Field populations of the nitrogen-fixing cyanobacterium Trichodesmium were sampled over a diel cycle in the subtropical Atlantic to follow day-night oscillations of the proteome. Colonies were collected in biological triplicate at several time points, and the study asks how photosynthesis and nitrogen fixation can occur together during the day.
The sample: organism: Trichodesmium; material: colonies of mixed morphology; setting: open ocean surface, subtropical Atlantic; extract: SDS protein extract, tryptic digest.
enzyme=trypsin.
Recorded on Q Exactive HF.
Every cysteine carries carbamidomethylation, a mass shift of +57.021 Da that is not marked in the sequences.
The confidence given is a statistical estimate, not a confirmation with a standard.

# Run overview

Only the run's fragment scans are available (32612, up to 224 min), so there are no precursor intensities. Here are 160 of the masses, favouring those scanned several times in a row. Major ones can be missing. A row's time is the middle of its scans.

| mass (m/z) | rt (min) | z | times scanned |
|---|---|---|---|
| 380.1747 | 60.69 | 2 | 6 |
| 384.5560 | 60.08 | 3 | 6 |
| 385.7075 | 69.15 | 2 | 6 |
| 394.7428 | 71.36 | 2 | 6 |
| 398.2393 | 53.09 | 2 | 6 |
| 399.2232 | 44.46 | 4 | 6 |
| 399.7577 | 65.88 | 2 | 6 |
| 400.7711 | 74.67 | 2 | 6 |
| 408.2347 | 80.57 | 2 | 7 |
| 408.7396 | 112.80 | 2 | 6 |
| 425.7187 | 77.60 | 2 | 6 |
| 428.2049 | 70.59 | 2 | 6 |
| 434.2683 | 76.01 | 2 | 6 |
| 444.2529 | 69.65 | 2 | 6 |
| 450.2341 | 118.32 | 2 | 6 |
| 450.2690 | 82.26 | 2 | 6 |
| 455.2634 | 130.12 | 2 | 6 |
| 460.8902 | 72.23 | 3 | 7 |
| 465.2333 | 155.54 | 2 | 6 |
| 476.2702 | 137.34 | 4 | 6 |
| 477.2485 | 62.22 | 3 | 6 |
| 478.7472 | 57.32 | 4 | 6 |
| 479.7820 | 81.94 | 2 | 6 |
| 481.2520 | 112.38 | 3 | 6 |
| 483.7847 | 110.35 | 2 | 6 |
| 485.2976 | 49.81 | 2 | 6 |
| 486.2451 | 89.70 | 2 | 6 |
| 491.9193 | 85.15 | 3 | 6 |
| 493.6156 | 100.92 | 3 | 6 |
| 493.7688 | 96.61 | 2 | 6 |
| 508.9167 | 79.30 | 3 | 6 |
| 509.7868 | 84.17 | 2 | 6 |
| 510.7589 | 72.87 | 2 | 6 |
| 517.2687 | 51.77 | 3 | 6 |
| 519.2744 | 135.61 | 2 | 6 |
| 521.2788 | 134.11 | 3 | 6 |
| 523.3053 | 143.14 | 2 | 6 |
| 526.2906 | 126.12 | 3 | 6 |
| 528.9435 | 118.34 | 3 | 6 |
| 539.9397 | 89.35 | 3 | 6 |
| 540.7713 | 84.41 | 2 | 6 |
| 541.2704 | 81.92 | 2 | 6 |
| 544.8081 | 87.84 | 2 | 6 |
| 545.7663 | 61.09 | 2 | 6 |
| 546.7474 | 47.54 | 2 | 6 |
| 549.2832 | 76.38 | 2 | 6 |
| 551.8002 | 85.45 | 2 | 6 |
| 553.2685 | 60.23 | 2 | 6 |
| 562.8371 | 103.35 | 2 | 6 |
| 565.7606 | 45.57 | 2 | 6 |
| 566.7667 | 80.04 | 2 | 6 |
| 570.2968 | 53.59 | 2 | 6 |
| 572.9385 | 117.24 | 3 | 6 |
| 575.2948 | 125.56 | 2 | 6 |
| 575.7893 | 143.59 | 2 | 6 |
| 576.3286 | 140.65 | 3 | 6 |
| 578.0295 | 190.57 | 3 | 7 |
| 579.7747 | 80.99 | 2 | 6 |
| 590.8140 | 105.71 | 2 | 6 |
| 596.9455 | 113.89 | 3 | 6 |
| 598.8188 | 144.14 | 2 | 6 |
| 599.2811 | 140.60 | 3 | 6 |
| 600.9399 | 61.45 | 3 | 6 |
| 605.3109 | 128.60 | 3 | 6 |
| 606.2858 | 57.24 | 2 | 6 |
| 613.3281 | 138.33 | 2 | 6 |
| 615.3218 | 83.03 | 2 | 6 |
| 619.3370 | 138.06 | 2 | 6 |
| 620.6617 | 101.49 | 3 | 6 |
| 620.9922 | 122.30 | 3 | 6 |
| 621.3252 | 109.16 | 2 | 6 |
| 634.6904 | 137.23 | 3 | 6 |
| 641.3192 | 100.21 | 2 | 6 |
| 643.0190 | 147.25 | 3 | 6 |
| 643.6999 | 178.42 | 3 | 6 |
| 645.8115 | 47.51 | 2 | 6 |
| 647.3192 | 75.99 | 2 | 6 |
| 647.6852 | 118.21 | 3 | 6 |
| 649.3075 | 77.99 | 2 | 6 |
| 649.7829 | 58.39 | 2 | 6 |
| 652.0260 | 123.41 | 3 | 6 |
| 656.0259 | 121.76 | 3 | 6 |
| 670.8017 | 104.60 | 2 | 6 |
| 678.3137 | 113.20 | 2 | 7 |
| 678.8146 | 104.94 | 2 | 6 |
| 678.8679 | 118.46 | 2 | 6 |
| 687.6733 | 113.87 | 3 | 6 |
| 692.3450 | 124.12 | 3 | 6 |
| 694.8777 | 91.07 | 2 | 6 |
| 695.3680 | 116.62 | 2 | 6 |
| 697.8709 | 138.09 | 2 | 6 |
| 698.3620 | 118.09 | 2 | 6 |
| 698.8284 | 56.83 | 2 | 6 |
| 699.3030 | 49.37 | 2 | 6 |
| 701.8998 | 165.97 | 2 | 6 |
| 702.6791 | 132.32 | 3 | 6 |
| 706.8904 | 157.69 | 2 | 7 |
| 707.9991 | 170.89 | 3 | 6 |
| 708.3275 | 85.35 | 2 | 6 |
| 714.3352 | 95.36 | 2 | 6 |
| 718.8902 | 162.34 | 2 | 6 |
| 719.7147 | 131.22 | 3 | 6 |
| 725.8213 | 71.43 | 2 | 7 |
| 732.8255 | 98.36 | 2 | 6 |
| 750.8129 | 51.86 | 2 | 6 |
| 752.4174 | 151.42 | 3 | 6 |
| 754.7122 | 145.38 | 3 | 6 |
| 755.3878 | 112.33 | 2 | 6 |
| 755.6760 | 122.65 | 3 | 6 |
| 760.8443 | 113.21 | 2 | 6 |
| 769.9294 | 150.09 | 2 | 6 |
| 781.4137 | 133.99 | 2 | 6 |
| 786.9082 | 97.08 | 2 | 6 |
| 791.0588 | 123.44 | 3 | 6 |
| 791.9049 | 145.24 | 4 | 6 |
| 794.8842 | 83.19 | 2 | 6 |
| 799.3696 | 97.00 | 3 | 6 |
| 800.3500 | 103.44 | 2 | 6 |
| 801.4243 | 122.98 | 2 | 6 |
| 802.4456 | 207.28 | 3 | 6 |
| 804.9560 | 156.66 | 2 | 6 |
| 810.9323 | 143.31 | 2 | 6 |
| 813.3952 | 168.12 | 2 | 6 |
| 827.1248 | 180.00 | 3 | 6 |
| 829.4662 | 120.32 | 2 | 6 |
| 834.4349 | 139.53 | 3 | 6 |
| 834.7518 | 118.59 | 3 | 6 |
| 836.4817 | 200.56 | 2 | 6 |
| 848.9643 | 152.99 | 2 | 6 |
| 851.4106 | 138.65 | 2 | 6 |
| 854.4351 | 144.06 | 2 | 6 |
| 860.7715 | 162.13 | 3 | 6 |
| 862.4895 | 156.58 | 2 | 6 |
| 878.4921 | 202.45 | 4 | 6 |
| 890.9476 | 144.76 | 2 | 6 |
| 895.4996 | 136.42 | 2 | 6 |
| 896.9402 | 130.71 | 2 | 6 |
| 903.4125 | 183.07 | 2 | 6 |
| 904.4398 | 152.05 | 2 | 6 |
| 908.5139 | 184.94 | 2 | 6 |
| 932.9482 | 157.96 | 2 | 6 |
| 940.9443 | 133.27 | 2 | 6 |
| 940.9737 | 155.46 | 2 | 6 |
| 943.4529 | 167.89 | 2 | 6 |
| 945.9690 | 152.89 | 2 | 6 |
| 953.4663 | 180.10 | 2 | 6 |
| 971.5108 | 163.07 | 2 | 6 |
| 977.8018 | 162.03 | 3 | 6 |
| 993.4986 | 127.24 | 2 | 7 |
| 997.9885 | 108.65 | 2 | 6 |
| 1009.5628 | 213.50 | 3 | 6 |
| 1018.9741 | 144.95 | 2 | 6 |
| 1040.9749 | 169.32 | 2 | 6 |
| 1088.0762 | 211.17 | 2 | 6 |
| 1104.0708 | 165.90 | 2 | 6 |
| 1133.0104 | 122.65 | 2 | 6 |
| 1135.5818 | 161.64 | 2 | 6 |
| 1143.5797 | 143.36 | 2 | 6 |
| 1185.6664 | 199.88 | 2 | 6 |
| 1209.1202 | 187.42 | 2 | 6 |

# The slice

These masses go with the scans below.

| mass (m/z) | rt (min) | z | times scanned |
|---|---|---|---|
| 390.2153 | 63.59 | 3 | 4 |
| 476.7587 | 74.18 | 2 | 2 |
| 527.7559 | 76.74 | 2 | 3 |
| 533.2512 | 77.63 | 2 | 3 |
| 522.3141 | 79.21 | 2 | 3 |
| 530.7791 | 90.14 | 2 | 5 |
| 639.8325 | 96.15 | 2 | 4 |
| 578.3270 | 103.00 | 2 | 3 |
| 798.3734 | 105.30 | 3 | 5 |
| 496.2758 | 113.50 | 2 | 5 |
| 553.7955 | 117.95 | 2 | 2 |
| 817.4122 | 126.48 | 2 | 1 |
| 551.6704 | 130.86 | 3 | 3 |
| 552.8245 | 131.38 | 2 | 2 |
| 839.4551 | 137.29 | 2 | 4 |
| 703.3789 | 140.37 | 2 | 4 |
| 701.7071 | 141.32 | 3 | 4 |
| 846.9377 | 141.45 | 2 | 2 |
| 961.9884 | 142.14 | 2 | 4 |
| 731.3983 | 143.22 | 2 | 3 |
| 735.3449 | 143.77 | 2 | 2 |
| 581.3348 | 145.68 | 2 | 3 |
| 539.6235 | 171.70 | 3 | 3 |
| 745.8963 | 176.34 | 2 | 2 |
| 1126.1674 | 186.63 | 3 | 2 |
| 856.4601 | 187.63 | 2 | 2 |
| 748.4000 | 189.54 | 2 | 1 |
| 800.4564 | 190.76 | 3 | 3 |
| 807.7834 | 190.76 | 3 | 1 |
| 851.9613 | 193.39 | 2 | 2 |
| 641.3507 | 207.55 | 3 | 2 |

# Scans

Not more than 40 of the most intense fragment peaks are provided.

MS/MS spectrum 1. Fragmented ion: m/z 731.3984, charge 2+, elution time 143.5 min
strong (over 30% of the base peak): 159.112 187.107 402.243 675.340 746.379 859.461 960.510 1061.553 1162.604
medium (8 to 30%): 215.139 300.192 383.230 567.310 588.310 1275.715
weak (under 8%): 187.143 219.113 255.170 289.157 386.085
Peak assignments:
y(3) +GGR: 289.16
y(4) +L: 402.24
y(6) +AD: 588.31
y(7) +S: 675.34
y(8) +A: 746.38
y(9) +I: 859.46
y(10) +T: 960.51
y(11) +T: 1061.55
y(12) +T: 1162.60
b(2) +SV: 187.11
b(3) +L: 300.19
b(4)-H2O: 383.23
a(2): 159.11
internal LT-CO: 187.14
internal LT: 215.14
Top hit: SVLTTTIASADLGGR - near certain

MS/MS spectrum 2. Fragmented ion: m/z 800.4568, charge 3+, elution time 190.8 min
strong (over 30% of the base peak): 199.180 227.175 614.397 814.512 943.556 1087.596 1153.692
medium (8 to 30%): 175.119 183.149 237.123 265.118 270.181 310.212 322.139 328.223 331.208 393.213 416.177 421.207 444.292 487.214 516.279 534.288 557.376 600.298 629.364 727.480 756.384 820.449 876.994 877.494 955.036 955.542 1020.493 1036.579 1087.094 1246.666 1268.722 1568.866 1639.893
Peak assignments:
y(1) +R: 175.12
y(3) +GV: 331.21
y(4) +I: 444.29
y(5) +L: 557.38
y(6) +G: 614.40
y(7) +I: 727.48
y(8) +S: 814.51
y(9) +E: 943.56
y(11) +PI: 1153.69
y(12) +D: 1268.72
y(15) +GDK: 1568.87
y(16) +A: 1639.89
y(16) 2+: 820.45
y(17) 2+ +L: 876.99
y(19) 2+ +GV: 955.04
y(20) 2+ +Y: 1036.58
y(21) 2+ +T: 1087.09
b(2) +LI: 227.18
b(3) +T: 328.22
b(12): 1246.67
b(3)-H2O: 310.21
b(6)-H2O: 629.36
a(2): 199.18
internal TY-CO: 237.12
internal TY: 265.12
internal GVL: 270.18
internal TYG: 322.14
internal GDKD: 416.18
internal TYGV: 421.21
y(17) 2+ isotope: 877.49
y(19) 2+ isotope: 955.54
y(21) 2+ isotope: 1087.60
Top hit: LITYGVLAGDKDPIESIGLIGVR - near certain

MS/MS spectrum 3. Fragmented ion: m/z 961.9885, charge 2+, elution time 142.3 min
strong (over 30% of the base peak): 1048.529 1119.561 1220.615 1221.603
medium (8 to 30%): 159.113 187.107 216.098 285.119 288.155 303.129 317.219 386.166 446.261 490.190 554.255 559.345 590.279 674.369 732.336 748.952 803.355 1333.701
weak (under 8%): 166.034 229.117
Peak assignments:
y(3) +AVK: 317.22
y(4) +E: 446.26
y(5) +L: 559.35
y(6) +D: 674.37
y(9) +PYN: 1048.53
y(10) +A: 1119.56
y(11) +T: 1220.62
y(12) +L: 1333.70
b(2) +SV: 187.11
b(3) +T: 288.16
b(6) +SNT: 590.28
a(2): 159.11
internal NT: 216.10
internal DL: 229.12
internal TSN-H2O: 285.12
internal TSN: 303.13
internal PYND: 490.19
Top hit: SVTSNTLTAPYNDLEAVK - near certain

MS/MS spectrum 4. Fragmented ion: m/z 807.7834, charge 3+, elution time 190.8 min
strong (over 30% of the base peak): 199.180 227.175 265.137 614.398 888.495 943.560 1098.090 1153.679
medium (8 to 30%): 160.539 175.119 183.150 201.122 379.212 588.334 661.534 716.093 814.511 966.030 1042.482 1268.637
Peak assignments:
y(1) +R: 175.12
y(6): 614.40
y(8) +SI: 814.51
y(9) +E: 943.56
y(11) +PI: 1153.68
y(19) 2+: 966.03
y(21) 2+ +TY: 1098.09
b(2) +LI: 227.18
b(12): 1268.64
a(2): 199.18
internal SI: 201.12
Top hit: LITYGVLAGDKDPIESIGLIGVR plus a sodium ion in place of a proton (+21.982 Da), site not determined - toss-up

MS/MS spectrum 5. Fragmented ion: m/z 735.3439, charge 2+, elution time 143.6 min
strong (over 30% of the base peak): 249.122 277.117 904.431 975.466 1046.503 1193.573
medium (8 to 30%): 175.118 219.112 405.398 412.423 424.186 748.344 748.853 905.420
Peak assignments:
y(1) +R: 175.12
y(6): 748.34
y(8) +GV: 904.43
y(9) +A: 975.47
y(10) +A: 1046.50
y(11) +F: 1193.57
b(2) +FE: 277.12
b(3) +F: 424.19
a(2): 249.12
internal FA: 219.11
Top hit: FEFAAGVNACLDR - near certain

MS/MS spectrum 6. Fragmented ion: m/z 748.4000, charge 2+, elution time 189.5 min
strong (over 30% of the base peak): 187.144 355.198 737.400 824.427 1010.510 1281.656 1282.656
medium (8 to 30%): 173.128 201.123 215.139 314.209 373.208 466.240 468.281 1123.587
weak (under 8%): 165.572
Peak assignments:
y(4): 466.24
y(7) +SAL: 737.40
y(8) +S: 824.43
y(9) +W: 1010.51
y(10) +I: 1123.59
y(12) +GT: 1281.66
b(2) +TL: 215.14
b(4) +GT: 373.21
b(4)-H2O: 355.20
b(5)-H2O: 468.28
a(2): 187.14
y(12) isotope: 1282.66
Top hit: TLGTIWSSALFSGR - very likely

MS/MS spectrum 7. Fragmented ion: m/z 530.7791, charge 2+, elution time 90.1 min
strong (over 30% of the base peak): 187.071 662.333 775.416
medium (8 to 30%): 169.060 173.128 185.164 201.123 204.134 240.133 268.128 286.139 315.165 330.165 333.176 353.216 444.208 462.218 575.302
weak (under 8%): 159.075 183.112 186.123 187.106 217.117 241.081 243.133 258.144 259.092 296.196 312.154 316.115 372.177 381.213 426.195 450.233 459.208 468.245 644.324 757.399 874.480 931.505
Peak assignments:
y(2) +GK: 204.13
y(3) +E: 333.18
y(4) +E: 462.22
y(5) +L: 575.30
y(6) +S: 662.33
y(7) +I: 775.42
y(8) +V: 874.48
y(9) +G: 931.51
b(2) +EG: 187.07
b(3) +V: 286.14
y(2)-H2O: 186.12
y(2)-NH3: 187.11
y(3)-H2O: 315.17
y(4)-H2O: 444.21
y(6)-H2O: 644.32
y(7)-H2O: 757.40
b(2)-H2O: 169.06
b(3)-H2O: 268.13
b(4)-H2O: 381.21
b(5)-H2O: 468.25
a(2): 159.08
a(3): 258.14
internal IS-CO: 173.13
internal IS-H2O: 183.11
internal IS: 201.12
internal EE-H2O: 241.08
internal LE: 243.13
internal EE: 259.09
internal SLE-H2O: 312.15
internal EEG: 316.12
internal SLE: 330.17
internal LEE: 372.18
internal SLEE: 459.21
Top hit: EGVISLEEGK - near certain

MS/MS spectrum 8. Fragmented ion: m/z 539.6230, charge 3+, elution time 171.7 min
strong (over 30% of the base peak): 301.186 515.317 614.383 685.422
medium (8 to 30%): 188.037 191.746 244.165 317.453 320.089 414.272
Peak assignments:
y(2) +PK: 244.17
y(3) +G: 301.19
y(4) +L: 414.27
y(5) +T: 515.32
y(6) +V: 614.38
y(7) +A: 685.42
b(3) +GM(ox)D: 320.09
Top hit: GM(ox)DILAESVAVTLGPK - very likely

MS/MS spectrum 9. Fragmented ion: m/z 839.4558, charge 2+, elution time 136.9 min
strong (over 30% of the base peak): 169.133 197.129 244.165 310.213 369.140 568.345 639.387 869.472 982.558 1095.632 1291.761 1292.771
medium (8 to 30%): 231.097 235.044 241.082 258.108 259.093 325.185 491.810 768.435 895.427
Peak assignments:
y(2) +PK: 244.17
y(5) +PLN: 568.35
y(6) +A: 639.39
y(8) +TE: 869.47
y(9) +L: 982.56
y(10) +L: 1095.63
y(12) +PV: 1291.76
b(2) +EE: 259.09
b(2)-H2O: 241.08
b(3)-H2O: 369.14
a(2): 231.10
internal PV-CO: 169.13
internal PV: 197.13
internal EQ: 258.11
internal PVL: 310.21
internal QPV: 325.19
y(12) isotope: 1292.77
Top hit: EEQPVLLTEAPLNPK - near certain

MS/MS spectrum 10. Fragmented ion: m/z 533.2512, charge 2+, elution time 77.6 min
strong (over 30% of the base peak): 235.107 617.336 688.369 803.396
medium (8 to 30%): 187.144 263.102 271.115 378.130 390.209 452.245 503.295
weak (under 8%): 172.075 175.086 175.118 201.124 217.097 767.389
Peak assignments:
y(1) +R: 175.12
y(3) +NT: 390.21
y(4) +I: 503.30
y(5) +N: 617.34
y(6) +A: 688.37
y(7) +D: 803.40
b(2) +DF: 263.10
b(3) +D: 378.13
a(2): 235.11
Top hit: DFDANINTR - near certain

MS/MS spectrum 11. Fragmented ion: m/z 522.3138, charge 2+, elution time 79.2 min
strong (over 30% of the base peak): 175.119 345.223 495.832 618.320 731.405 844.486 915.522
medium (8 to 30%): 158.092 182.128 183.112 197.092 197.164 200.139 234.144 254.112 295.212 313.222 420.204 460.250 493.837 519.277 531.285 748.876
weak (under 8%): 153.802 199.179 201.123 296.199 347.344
Peak assignments:
y(1) +R: 175.12
y(3) +LG: 345.22
y(4) +D: 460.25
y(5) +A: 531.29
y(6) +S: 618.32
y(7) +L: 731.41
y(8) +I: 844.49
y(9) +A: 915.52
b(2) +KA: 200.14
b(3) +I: 313.22
y(1)-NH3: 158.09
b(2)-H2O: 182.13
b(2)-NH3: 183.11
b(3)-H2O: 295.21
b(3)-NH3: 296.20
internal LS: 201.12
Top hit: KAILSADLGR - near certain

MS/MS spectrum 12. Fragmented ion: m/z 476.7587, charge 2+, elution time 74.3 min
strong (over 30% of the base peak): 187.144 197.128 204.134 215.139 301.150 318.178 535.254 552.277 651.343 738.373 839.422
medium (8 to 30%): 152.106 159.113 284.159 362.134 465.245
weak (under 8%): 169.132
Peak assignments:
y(2) +GK: 204.13
y(3) +N: 318.18
y(4) +F: 465.25
y(5) +S: 552.28
y(6) +V: 651.34
y(7) +S: 738.37
y(8) +T: 839.42
b(2) +LT: 215.14
y(3)-NH3: 301.15
y(5)-NH3: 535.25
b(2)-H2O: 197.13
b(3)-H2O: 284.16
a(2): 187.14
Top hit: LTSVSFNGK - near certain

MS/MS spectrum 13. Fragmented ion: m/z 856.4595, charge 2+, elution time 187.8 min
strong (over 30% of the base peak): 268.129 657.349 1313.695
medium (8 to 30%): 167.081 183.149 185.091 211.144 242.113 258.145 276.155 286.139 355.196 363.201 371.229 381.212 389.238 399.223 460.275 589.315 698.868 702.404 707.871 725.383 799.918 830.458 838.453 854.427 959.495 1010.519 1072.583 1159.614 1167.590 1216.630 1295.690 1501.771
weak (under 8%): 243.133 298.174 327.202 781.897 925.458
Peak assignments:
y(2) +EK: 276.16
y(3) +L: 389.24
y(4) +A: 460.28
y(5) +E: 589.32
y(6) +L: 702.40
y(8) +GA: 830.46
y(9) +E: 959.50
y(10) +L: 1072.58
y(11) +S: 1159.61
y(12) +G: 1216.63
y(13) +P: 1313.70
y(13) 2+: 657.35
y(14) 2+ +T: 707.87
y(15) +S: 1501.77
y(16) 2+ +P: 799.92
b(2) +IP: 211.14
b(3) +S: 298.17
b(4) +T: 399.22
b(11): 1010.52
y(2)-H2O: 258.15
y(3)-H2O: 371.23
y(13)-H2O: 1295.69
y(14)-H2O 2+: 698.87
b(4)-H2O: 381.21
a(2): 183.15
internal PS-H2O: 167.08
internal PS: 185.09
internal PGS: 242.11
internal LE: 243.13
internal PST-H2O: 268.13
internal PST: 286.14
internal PGSL: 355.20
Top hit: IPSTPGSLEGALEALEK - near certain

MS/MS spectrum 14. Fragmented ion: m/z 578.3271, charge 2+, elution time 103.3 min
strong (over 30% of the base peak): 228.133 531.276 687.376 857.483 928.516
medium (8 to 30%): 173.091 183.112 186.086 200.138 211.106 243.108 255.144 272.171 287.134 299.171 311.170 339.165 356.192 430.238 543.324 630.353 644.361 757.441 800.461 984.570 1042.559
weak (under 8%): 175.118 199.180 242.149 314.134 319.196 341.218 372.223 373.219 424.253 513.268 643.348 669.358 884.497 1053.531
Peak assignments:
y(1) +R: 175.12
y(2) +P: 272.17
y(3) +T: 373.22
y(4) +G: 430.24
y(5) +L: 543.32
y(6) +S: 630.35
y(7) +G: 687.38
y(8) +L: 800.46
y(9) +G: 857.48
y(10) +A: 928.52
y(11) +N: 1042.56
b(2) +LN: 228.13
b(3) +A: 299.17
b(4) +G: 356.19
y(2)-NH3: 255.14
y(11)-NH3 2+: 513.27
b(2)-NH3: 211.11
b(4)-NH3: 339.17
a(2): 200.14
internal NA: 186.09
internal AGL: 242.15
internal NAG: 243.11
Top hit: LNAGLGSLGTPR - near certain

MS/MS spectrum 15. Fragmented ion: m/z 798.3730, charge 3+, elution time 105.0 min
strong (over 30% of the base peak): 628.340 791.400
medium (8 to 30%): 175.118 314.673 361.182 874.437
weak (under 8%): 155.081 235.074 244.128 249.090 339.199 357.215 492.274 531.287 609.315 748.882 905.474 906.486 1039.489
Peak assignments:
y(1) +R: 175.12
y(3) +AD: 361.18
y(5) +GI: 531.29
y(6) +P: 628.34
y(6) 2+: 314.67
y(7) +Y: 791.40
y(9) +TM(ox): 1039.49
b(2) +KD: 244.13
b(3) +L: 357.22
b(8): 905.47
y(8)-CH4SO: 874.44
b(3)-H2O: 339.20
internal PG: 155.08
internal M(ox)S: 235.07
internal TM(ox): 249.09
Top hit: KDLYANTVM(ox)SGGTTM(ox)YPGIADR - very likely

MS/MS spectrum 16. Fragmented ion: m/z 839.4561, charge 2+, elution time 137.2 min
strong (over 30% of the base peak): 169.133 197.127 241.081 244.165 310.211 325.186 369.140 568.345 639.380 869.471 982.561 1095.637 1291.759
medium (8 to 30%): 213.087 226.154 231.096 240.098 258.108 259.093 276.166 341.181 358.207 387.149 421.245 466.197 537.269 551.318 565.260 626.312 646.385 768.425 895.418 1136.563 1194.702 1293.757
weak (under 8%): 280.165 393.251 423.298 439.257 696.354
The same precursor as scan 9 and at about the same time. Shared peaks include that scan's b(2), y(2), y(5), y(6), y(8), y(9), y(10) and y(12).
Peak assignments:
y(2) +PK: 244.17
y(3) +N: 358.21
y(5) +PL: 568.35
y(6) +A: 639.38
y(7) +E: 768.43
y(8) +T: 869.47
y(9) +L: 982.56
y(10) +L: 1095.64
y(11) +V: 1194.70
y(12) +P: 1291.76
y(12) 2+: 646.39
b(2) +EE: 259.09
b(3) +Q: 387.15
b(6) +PVL: 696.35
y(2)-H2O: 226.15
y(3)-NH3: 341.18
y(5)-NH3: 551.32
b(2)-H2O: 241.08
b(3)-H2O: 369.14
b(4)-H2O: 466.20
b(5)-H2O: 565.26
a(2): 231.10
internal PV-CO: 169.13
internal PV: 197.13
internal EQ-H2O: 240.10
internal EQ: 258.11
internal PVL: 310.21
internal QPV: 325.19
internal PVLL: 423.30
Top hit: EEQPVLLTEAPLNPK - near certain

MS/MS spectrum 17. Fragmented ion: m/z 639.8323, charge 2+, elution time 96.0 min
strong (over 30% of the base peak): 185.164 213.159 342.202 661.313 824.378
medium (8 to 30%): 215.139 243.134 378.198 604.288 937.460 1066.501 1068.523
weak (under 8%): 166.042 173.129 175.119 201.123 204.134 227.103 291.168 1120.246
Peak assignments:
y(2) +GK: 204.13
y(3) +S: 291.17
y(4) +S: 378.20
y(6) +PE: 604.29
y(7) +G: 661.31
y(8) +Y: 824.38
y(9) +I: 937.46
y(10) +E: 1066.50
b(2) +IV: 213.16
b(3) +E: 342.20
a(2): 185.16
internal EI-CO: 215.14
internal PE: 227.10
internal EI: 243.13
Top hit: IVEIYGPESSGK - very likely

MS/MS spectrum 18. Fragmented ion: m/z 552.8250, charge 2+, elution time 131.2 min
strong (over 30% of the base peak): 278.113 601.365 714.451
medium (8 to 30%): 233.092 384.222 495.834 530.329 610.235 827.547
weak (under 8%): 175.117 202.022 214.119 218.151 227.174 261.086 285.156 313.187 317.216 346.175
Peak assignments:
y(2) +AK: 218.15
y(3) +V: 317.22
y(6) +AAA: 530.33
y(7) +A: 601.37
y(8) +L: 714.45
b(2) +YN: 278.11
b(2)-NH3: 261.09
internal AAA: 214.12
internal IL: 227.17
internal AAAA: 285.16
internal AAAV: 313.19
Top hit: YNILAAAAVAK - near certain

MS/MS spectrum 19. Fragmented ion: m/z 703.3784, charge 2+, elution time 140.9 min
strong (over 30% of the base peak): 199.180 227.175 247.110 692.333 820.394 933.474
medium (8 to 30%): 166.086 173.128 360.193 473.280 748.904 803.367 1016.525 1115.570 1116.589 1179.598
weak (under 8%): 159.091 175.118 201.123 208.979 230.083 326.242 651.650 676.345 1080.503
Peak assignments:
y(1) +R: 175.12
y(6): 692.33
y(7) +Q: 820.39
y(8) +I: 933.47
y(9) +M(ox): 1080.50
b(2) +LI: 227.18
b(3) +V: 326.24
b(4) +M(ox): 473.28
y(7)-NH3: 803.37
a(2): 199.18
internal VM(ox): 247.11
internal IVM(ox): 360.19
Top hit: LIVM(ox)IQPSFGER - near certain

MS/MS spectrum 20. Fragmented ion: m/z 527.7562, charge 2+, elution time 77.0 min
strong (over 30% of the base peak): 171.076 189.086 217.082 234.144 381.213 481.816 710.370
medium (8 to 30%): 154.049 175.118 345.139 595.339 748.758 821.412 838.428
Peak assignments:
y(2) +SK: 234.14
y(3) +F: 381.21
y(5) +TI: 595.34
y(6) +D: 710.37
y(7) +Q: 838.43
b(2) +SE: 217.08
b(3) +Q: 345.14
y(7)-NH3: 821.41
a(2): 189.09
Top hit: SEQDTIFSK - very likely

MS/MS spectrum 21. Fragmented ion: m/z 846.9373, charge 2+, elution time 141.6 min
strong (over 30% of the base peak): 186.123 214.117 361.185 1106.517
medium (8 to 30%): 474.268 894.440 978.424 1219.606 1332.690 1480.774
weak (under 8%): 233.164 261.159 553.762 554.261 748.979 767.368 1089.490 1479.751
Peak assignments:
y(8): 894.44
y(10) +PD: 1106.52
y(10) 2+: 553.76
y(11) +L: 1219.61
y(12) +L: 1332.69
y(13) +F: 1479.75
b(2) +NV: 214.12
b(3) +F: 361.19
b(4) +L: 474.27
y(10)-NH3: 1089.49
a(2): 186.12
internal FL-CO: 233.16
internal FL: 261.16
y(10) 2+ isotope: 554.26
Top hit: NVFLLPDGNGEFSRK - very likely

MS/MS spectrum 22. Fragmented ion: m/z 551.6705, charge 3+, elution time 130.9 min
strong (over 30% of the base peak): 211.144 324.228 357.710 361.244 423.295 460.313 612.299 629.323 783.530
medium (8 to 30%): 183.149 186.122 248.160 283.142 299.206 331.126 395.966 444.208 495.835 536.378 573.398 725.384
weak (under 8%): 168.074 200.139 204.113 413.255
Peak assignments: none
Top hit: none found

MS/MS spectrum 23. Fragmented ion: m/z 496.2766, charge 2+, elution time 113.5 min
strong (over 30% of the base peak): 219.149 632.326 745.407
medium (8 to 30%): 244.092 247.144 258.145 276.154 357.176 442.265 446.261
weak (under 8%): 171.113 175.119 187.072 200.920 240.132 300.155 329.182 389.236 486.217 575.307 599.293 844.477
Peak assignments:
y(2) +EK: 276.15
y(3) +L: 389.24
y(4) +G: 446.26
y(5) +E: 575.31
y(6) +G: 632.33
y(7) +L: 745.41
y(8) +V: 844.48
b(2) +FV: 247.14
y(2)-H2O: 258.15
a(2): 219.15
internal LG: 171.11
internal GE: 187.07
internal GEG: 244.09
internal LGE: 300.16
internal LGEG: 357.18
Top hit: FVLGEGLEK - near certain

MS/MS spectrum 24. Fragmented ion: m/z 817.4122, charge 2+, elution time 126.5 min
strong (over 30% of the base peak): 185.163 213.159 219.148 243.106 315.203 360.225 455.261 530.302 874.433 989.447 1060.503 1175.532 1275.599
Peak assignments:
y(5): 530.30
y(8) +ETN: 874.43
y(9) +D: 989.45
y(10) +A: 1060.50
y(11) +D: 1175.53
b(2) +VL: 213.16
b(3) +F: 360.23
b(12): 1275.60
a(2): 185.16
Top hit: VLFVDADETNGNLAR - near certain

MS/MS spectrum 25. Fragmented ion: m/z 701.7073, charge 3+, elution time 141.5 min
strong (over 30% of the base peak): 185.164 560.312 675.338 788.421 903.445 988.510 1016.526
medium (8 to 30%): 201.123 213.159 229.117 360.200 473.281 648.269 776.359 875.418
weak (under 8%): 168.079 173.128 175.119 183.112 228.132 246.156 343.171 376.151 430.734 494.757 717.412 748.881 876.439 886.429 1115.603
Peak assignments:
y(1) +R: 175.12
y(2) +A: 246.16
y(3) +N: 360.20
y(4) +I: 473.28
y(5) +S: 560.31
y(6) +D: 675.34
y(7) +L: 788.42
y(8) +D: 903.45
y(9) +L: 1016.53
y(10) +V: 1115.60
b(2) +IV: 213.16
b(8) 2+: 430.73
b(9) +Q: 988.51
b(9) 2+: 494.76
y(3)-NH3: 343.17
y(8)-NH3: 886.43
a(2): 185.16
internal SI-CO: 173.13
internal SI-H2O: 183.11
internal SI: 201.12
internal QV: 228.13
internal LD: 229.12
internal PYD: 376.15
Top hit: IVKPYDGSQVLDLDSINAR - near certain

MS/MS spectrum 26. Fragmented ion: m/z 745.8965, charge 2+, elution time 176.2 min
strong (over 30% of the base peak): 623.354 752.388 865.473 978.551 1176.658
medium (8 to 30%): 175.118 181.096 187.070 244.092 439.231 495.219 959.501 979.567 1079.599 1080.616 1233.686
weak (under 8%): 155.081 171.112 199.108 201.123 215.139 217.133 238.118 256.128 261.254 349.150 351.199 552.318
Peak assignments:
y(1) +R: 175.12
y(3) +TY: 439.23
y(4) +L: 552.32
y(5) +A: 623.35
y(6) +E: 752.39
y(7) +I: 865.47
y(8) +L: 978.55
y(9) +T: 1079.60
y(10) +P: 1176.66
y(11) +G: 1233.69
b(6)-H2O: 495.22
internal GP: 155.08
internal PT-CO: 171.11
internal PT-H2O: 181.10
internal GE: 187.07
internal PT: 199.11
internal TL: 215.14
internal GPT-H2O: 238.12
internal GEG: 244.09
internal GPT: 256.13
Top hit: AGEGPTLIEALTYR - near certain

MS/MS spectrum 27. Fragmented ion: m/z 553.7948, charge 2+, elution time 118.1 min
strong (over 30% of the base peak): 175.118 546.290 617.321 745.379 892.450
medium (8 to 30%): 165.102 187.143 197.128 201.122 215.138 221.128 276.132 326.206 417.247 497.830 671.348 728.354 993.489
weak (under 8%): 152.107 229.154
Peak assignments:
y(1) +R: 175.12
y(3) +LE: 417.25
y(4) +E: 546.29
y(5) +A: 617.32
y(6) +Q: 745.38
y(7) +F: 892.45
y(8) +T: 993.49
b(2) +LT: 215.14
y(6)-NH3: 728.35
b(2)-H2O: 197.13
a(2): 187.14
internal FQ: 276.13
Top hit: LTFQAELER - near certain

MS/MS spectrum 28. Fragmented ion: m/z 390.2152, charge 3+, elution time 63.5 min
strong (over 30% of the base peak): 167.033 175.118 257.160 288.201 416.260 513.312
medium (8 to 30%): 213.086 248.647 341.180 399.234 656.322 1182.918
Peak assignments:
y(1) +R: 175.12
y(2) +L: 288.20
y(3) +Q: 416.26
y(4) +P: 513.31
y(4) 2+: 257.16
b(3) +KPD: 341.18
b(6) +LSD: 656.32
y(3)-NH3: 399.23
y(4)-NH3 2+: 248.65
internal PD: 213.09
Top hit: KPDLSDPQLR - near certain

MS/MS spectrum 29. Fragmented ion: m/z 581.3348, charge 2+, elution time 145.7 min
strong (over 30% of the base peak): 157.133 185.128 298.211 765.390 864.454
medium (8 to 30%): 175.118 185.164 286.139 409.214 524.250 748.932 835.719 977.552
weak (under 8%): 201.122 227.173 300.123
Peak assignments:
y(1) +R: 175.12
y(3) +AY: 409.21
y(4) +D: 524.25
y(6) +QL: 765.39
y(7) +V: 864.45
y(8) +L: 977.55
b(2) +AL: 185.13
b(3) +L: 298.21
a(2): 157.13
internal LL: 227.17
Top hit: ALLVQLDAYR - near certain

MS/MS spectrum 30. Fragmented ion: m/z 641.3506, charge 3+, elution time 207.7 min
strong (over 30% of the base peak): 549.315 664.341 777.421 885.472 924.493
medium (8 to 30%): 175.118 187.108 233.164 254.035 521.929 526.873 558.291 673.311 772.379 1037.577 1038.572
Peak assignments:
y(1) +R: 175.12
y(4) +NIF: 549.32
y(5) +D: 664.34
y(6) +I: 777.42
y(7) +F: 924.49
y(8) +L: 1037.58
b(5): 558.29
b(6) +D: 673.31
b(7) +V: 772.38
b(8) +L: 885.47
a(2): 187.11
y(8) isotope: 1038.57
Top hit: DVSKQDVLLFIDNIFR - near certain

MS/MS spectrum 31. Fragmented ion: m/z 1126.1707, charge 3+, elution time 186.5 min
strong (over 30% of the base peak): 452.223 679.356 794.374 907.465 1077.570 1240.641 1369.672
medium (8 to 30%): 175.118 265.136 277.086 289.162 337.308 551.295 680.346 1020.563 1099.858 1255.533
Peak assignments:
y(1) +R: 175.12
y(2) +N: 289.16
y(3) +Y: 452.22
y(4) +V: 551.30
y(5) +Q: 679.36
y(6) +D: 794.37
y(7) +I: 907.47
y(8) +I: 1020.56
y(9) +G: 1077.57
y(10) +Y: 1240.64
y(11) +E: 1369.67
internal M(ox)E: 277.09
Top hit: ITEDTERDFFM(ox)SATEAM(ox)EYGIIDQVYNR - very likely

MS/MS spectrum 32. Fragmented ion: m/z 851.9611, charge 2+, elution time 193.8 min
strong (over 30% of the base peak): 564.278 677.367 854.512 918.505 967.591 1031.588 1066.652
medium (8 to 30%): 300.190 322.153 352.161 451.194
Peak assignments:
y(2) +M(ox)R: 322.15
y(3) +E: 451.19
y(4) +L: 564.28
y(5) +L: 677.37
y(7) +LQ: 918.51
y(8) +L: 1031.59
y(7)-CH4SO: 854.51
y(8)-CH4SO: 967.59
y(9)-CH4SO: 1066.65
Top hit: AAGSTGQVLLQLLEM(ox)R - very likely

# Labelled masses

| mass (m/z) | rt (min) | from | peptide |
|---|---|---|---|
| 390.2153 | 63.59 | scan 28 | KPDLSDPQLR |
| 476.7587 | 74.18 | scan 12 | LTSVSFNGK |
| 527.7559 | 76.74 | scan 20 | SEQDTIFSK |
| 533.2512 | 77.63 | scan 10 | DFDANINTR |
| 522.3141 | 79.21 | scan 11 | KAILSADLGR |
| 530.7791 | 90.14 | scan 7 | EGVISLEEGK |
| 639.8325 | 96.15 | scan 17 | IVEIYGPESSGK |
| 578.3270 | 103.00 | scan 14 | LNAGLGSLGTPR |
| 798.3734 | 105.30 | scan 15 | KDLYANTVM(ox)SGGTTM(ox)YPGIADR |
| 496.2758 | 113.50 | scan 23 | FVLGEGLEK |
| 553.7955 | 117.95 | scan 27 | LTFQAELER |
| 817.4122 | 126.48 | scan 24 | VLFVDADETNGNLAR |
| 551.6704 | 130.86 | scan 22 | unknown |
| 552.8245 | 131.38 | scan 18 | YNILAAAAVAK |
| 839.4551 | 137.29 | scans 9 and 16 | EEQPVLLTEAPLNPK |
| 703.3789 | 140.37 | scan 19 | LIVM(ox)IQPSFGER |
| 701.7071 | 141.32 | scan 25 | IVKPYDGSQVLDLDSINAR |
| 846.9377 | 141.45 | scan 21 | NVFLLPDGNGEFSRK |
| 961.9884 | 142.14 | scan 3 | SVTSNTLTAPYNDLEAVK |
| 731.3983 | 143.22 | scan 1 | SVLTTTIASADLGGR |
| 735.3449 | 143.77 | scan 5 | FEFAAGVNACLDR |
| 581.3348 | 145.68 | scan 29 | ALLVQLDAYR |
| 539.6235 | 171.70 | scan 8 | GM(ox)DILAESVAVTLGPK |
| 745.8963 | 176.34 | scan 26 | AGEGPTLIEALTYR |
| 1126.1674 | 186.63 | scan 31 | ITEDTERDFFM(ox)SATEAM(ox)EYGIIDQVYNR |
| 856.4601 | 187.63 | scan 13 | IPSTPGSLEGALEALEK |
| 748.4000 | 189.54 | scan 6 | TLGTIWSSALFSGR |
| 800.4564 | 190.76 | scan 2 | LITYGVLAGDKDPIESIGLIGVR |
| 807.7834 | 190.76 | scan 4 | LITYGVLAGDKDPIESIGLIGVR, carrying a sodium ion in place of a proton (+21.982 Da) at an undetermined site (only a guess) |
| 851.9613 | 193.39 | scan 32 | AAGSTGQVLLQLLEM(ox)R |
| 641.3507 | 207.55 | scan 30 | DVSKQDVLLFIDNIFR |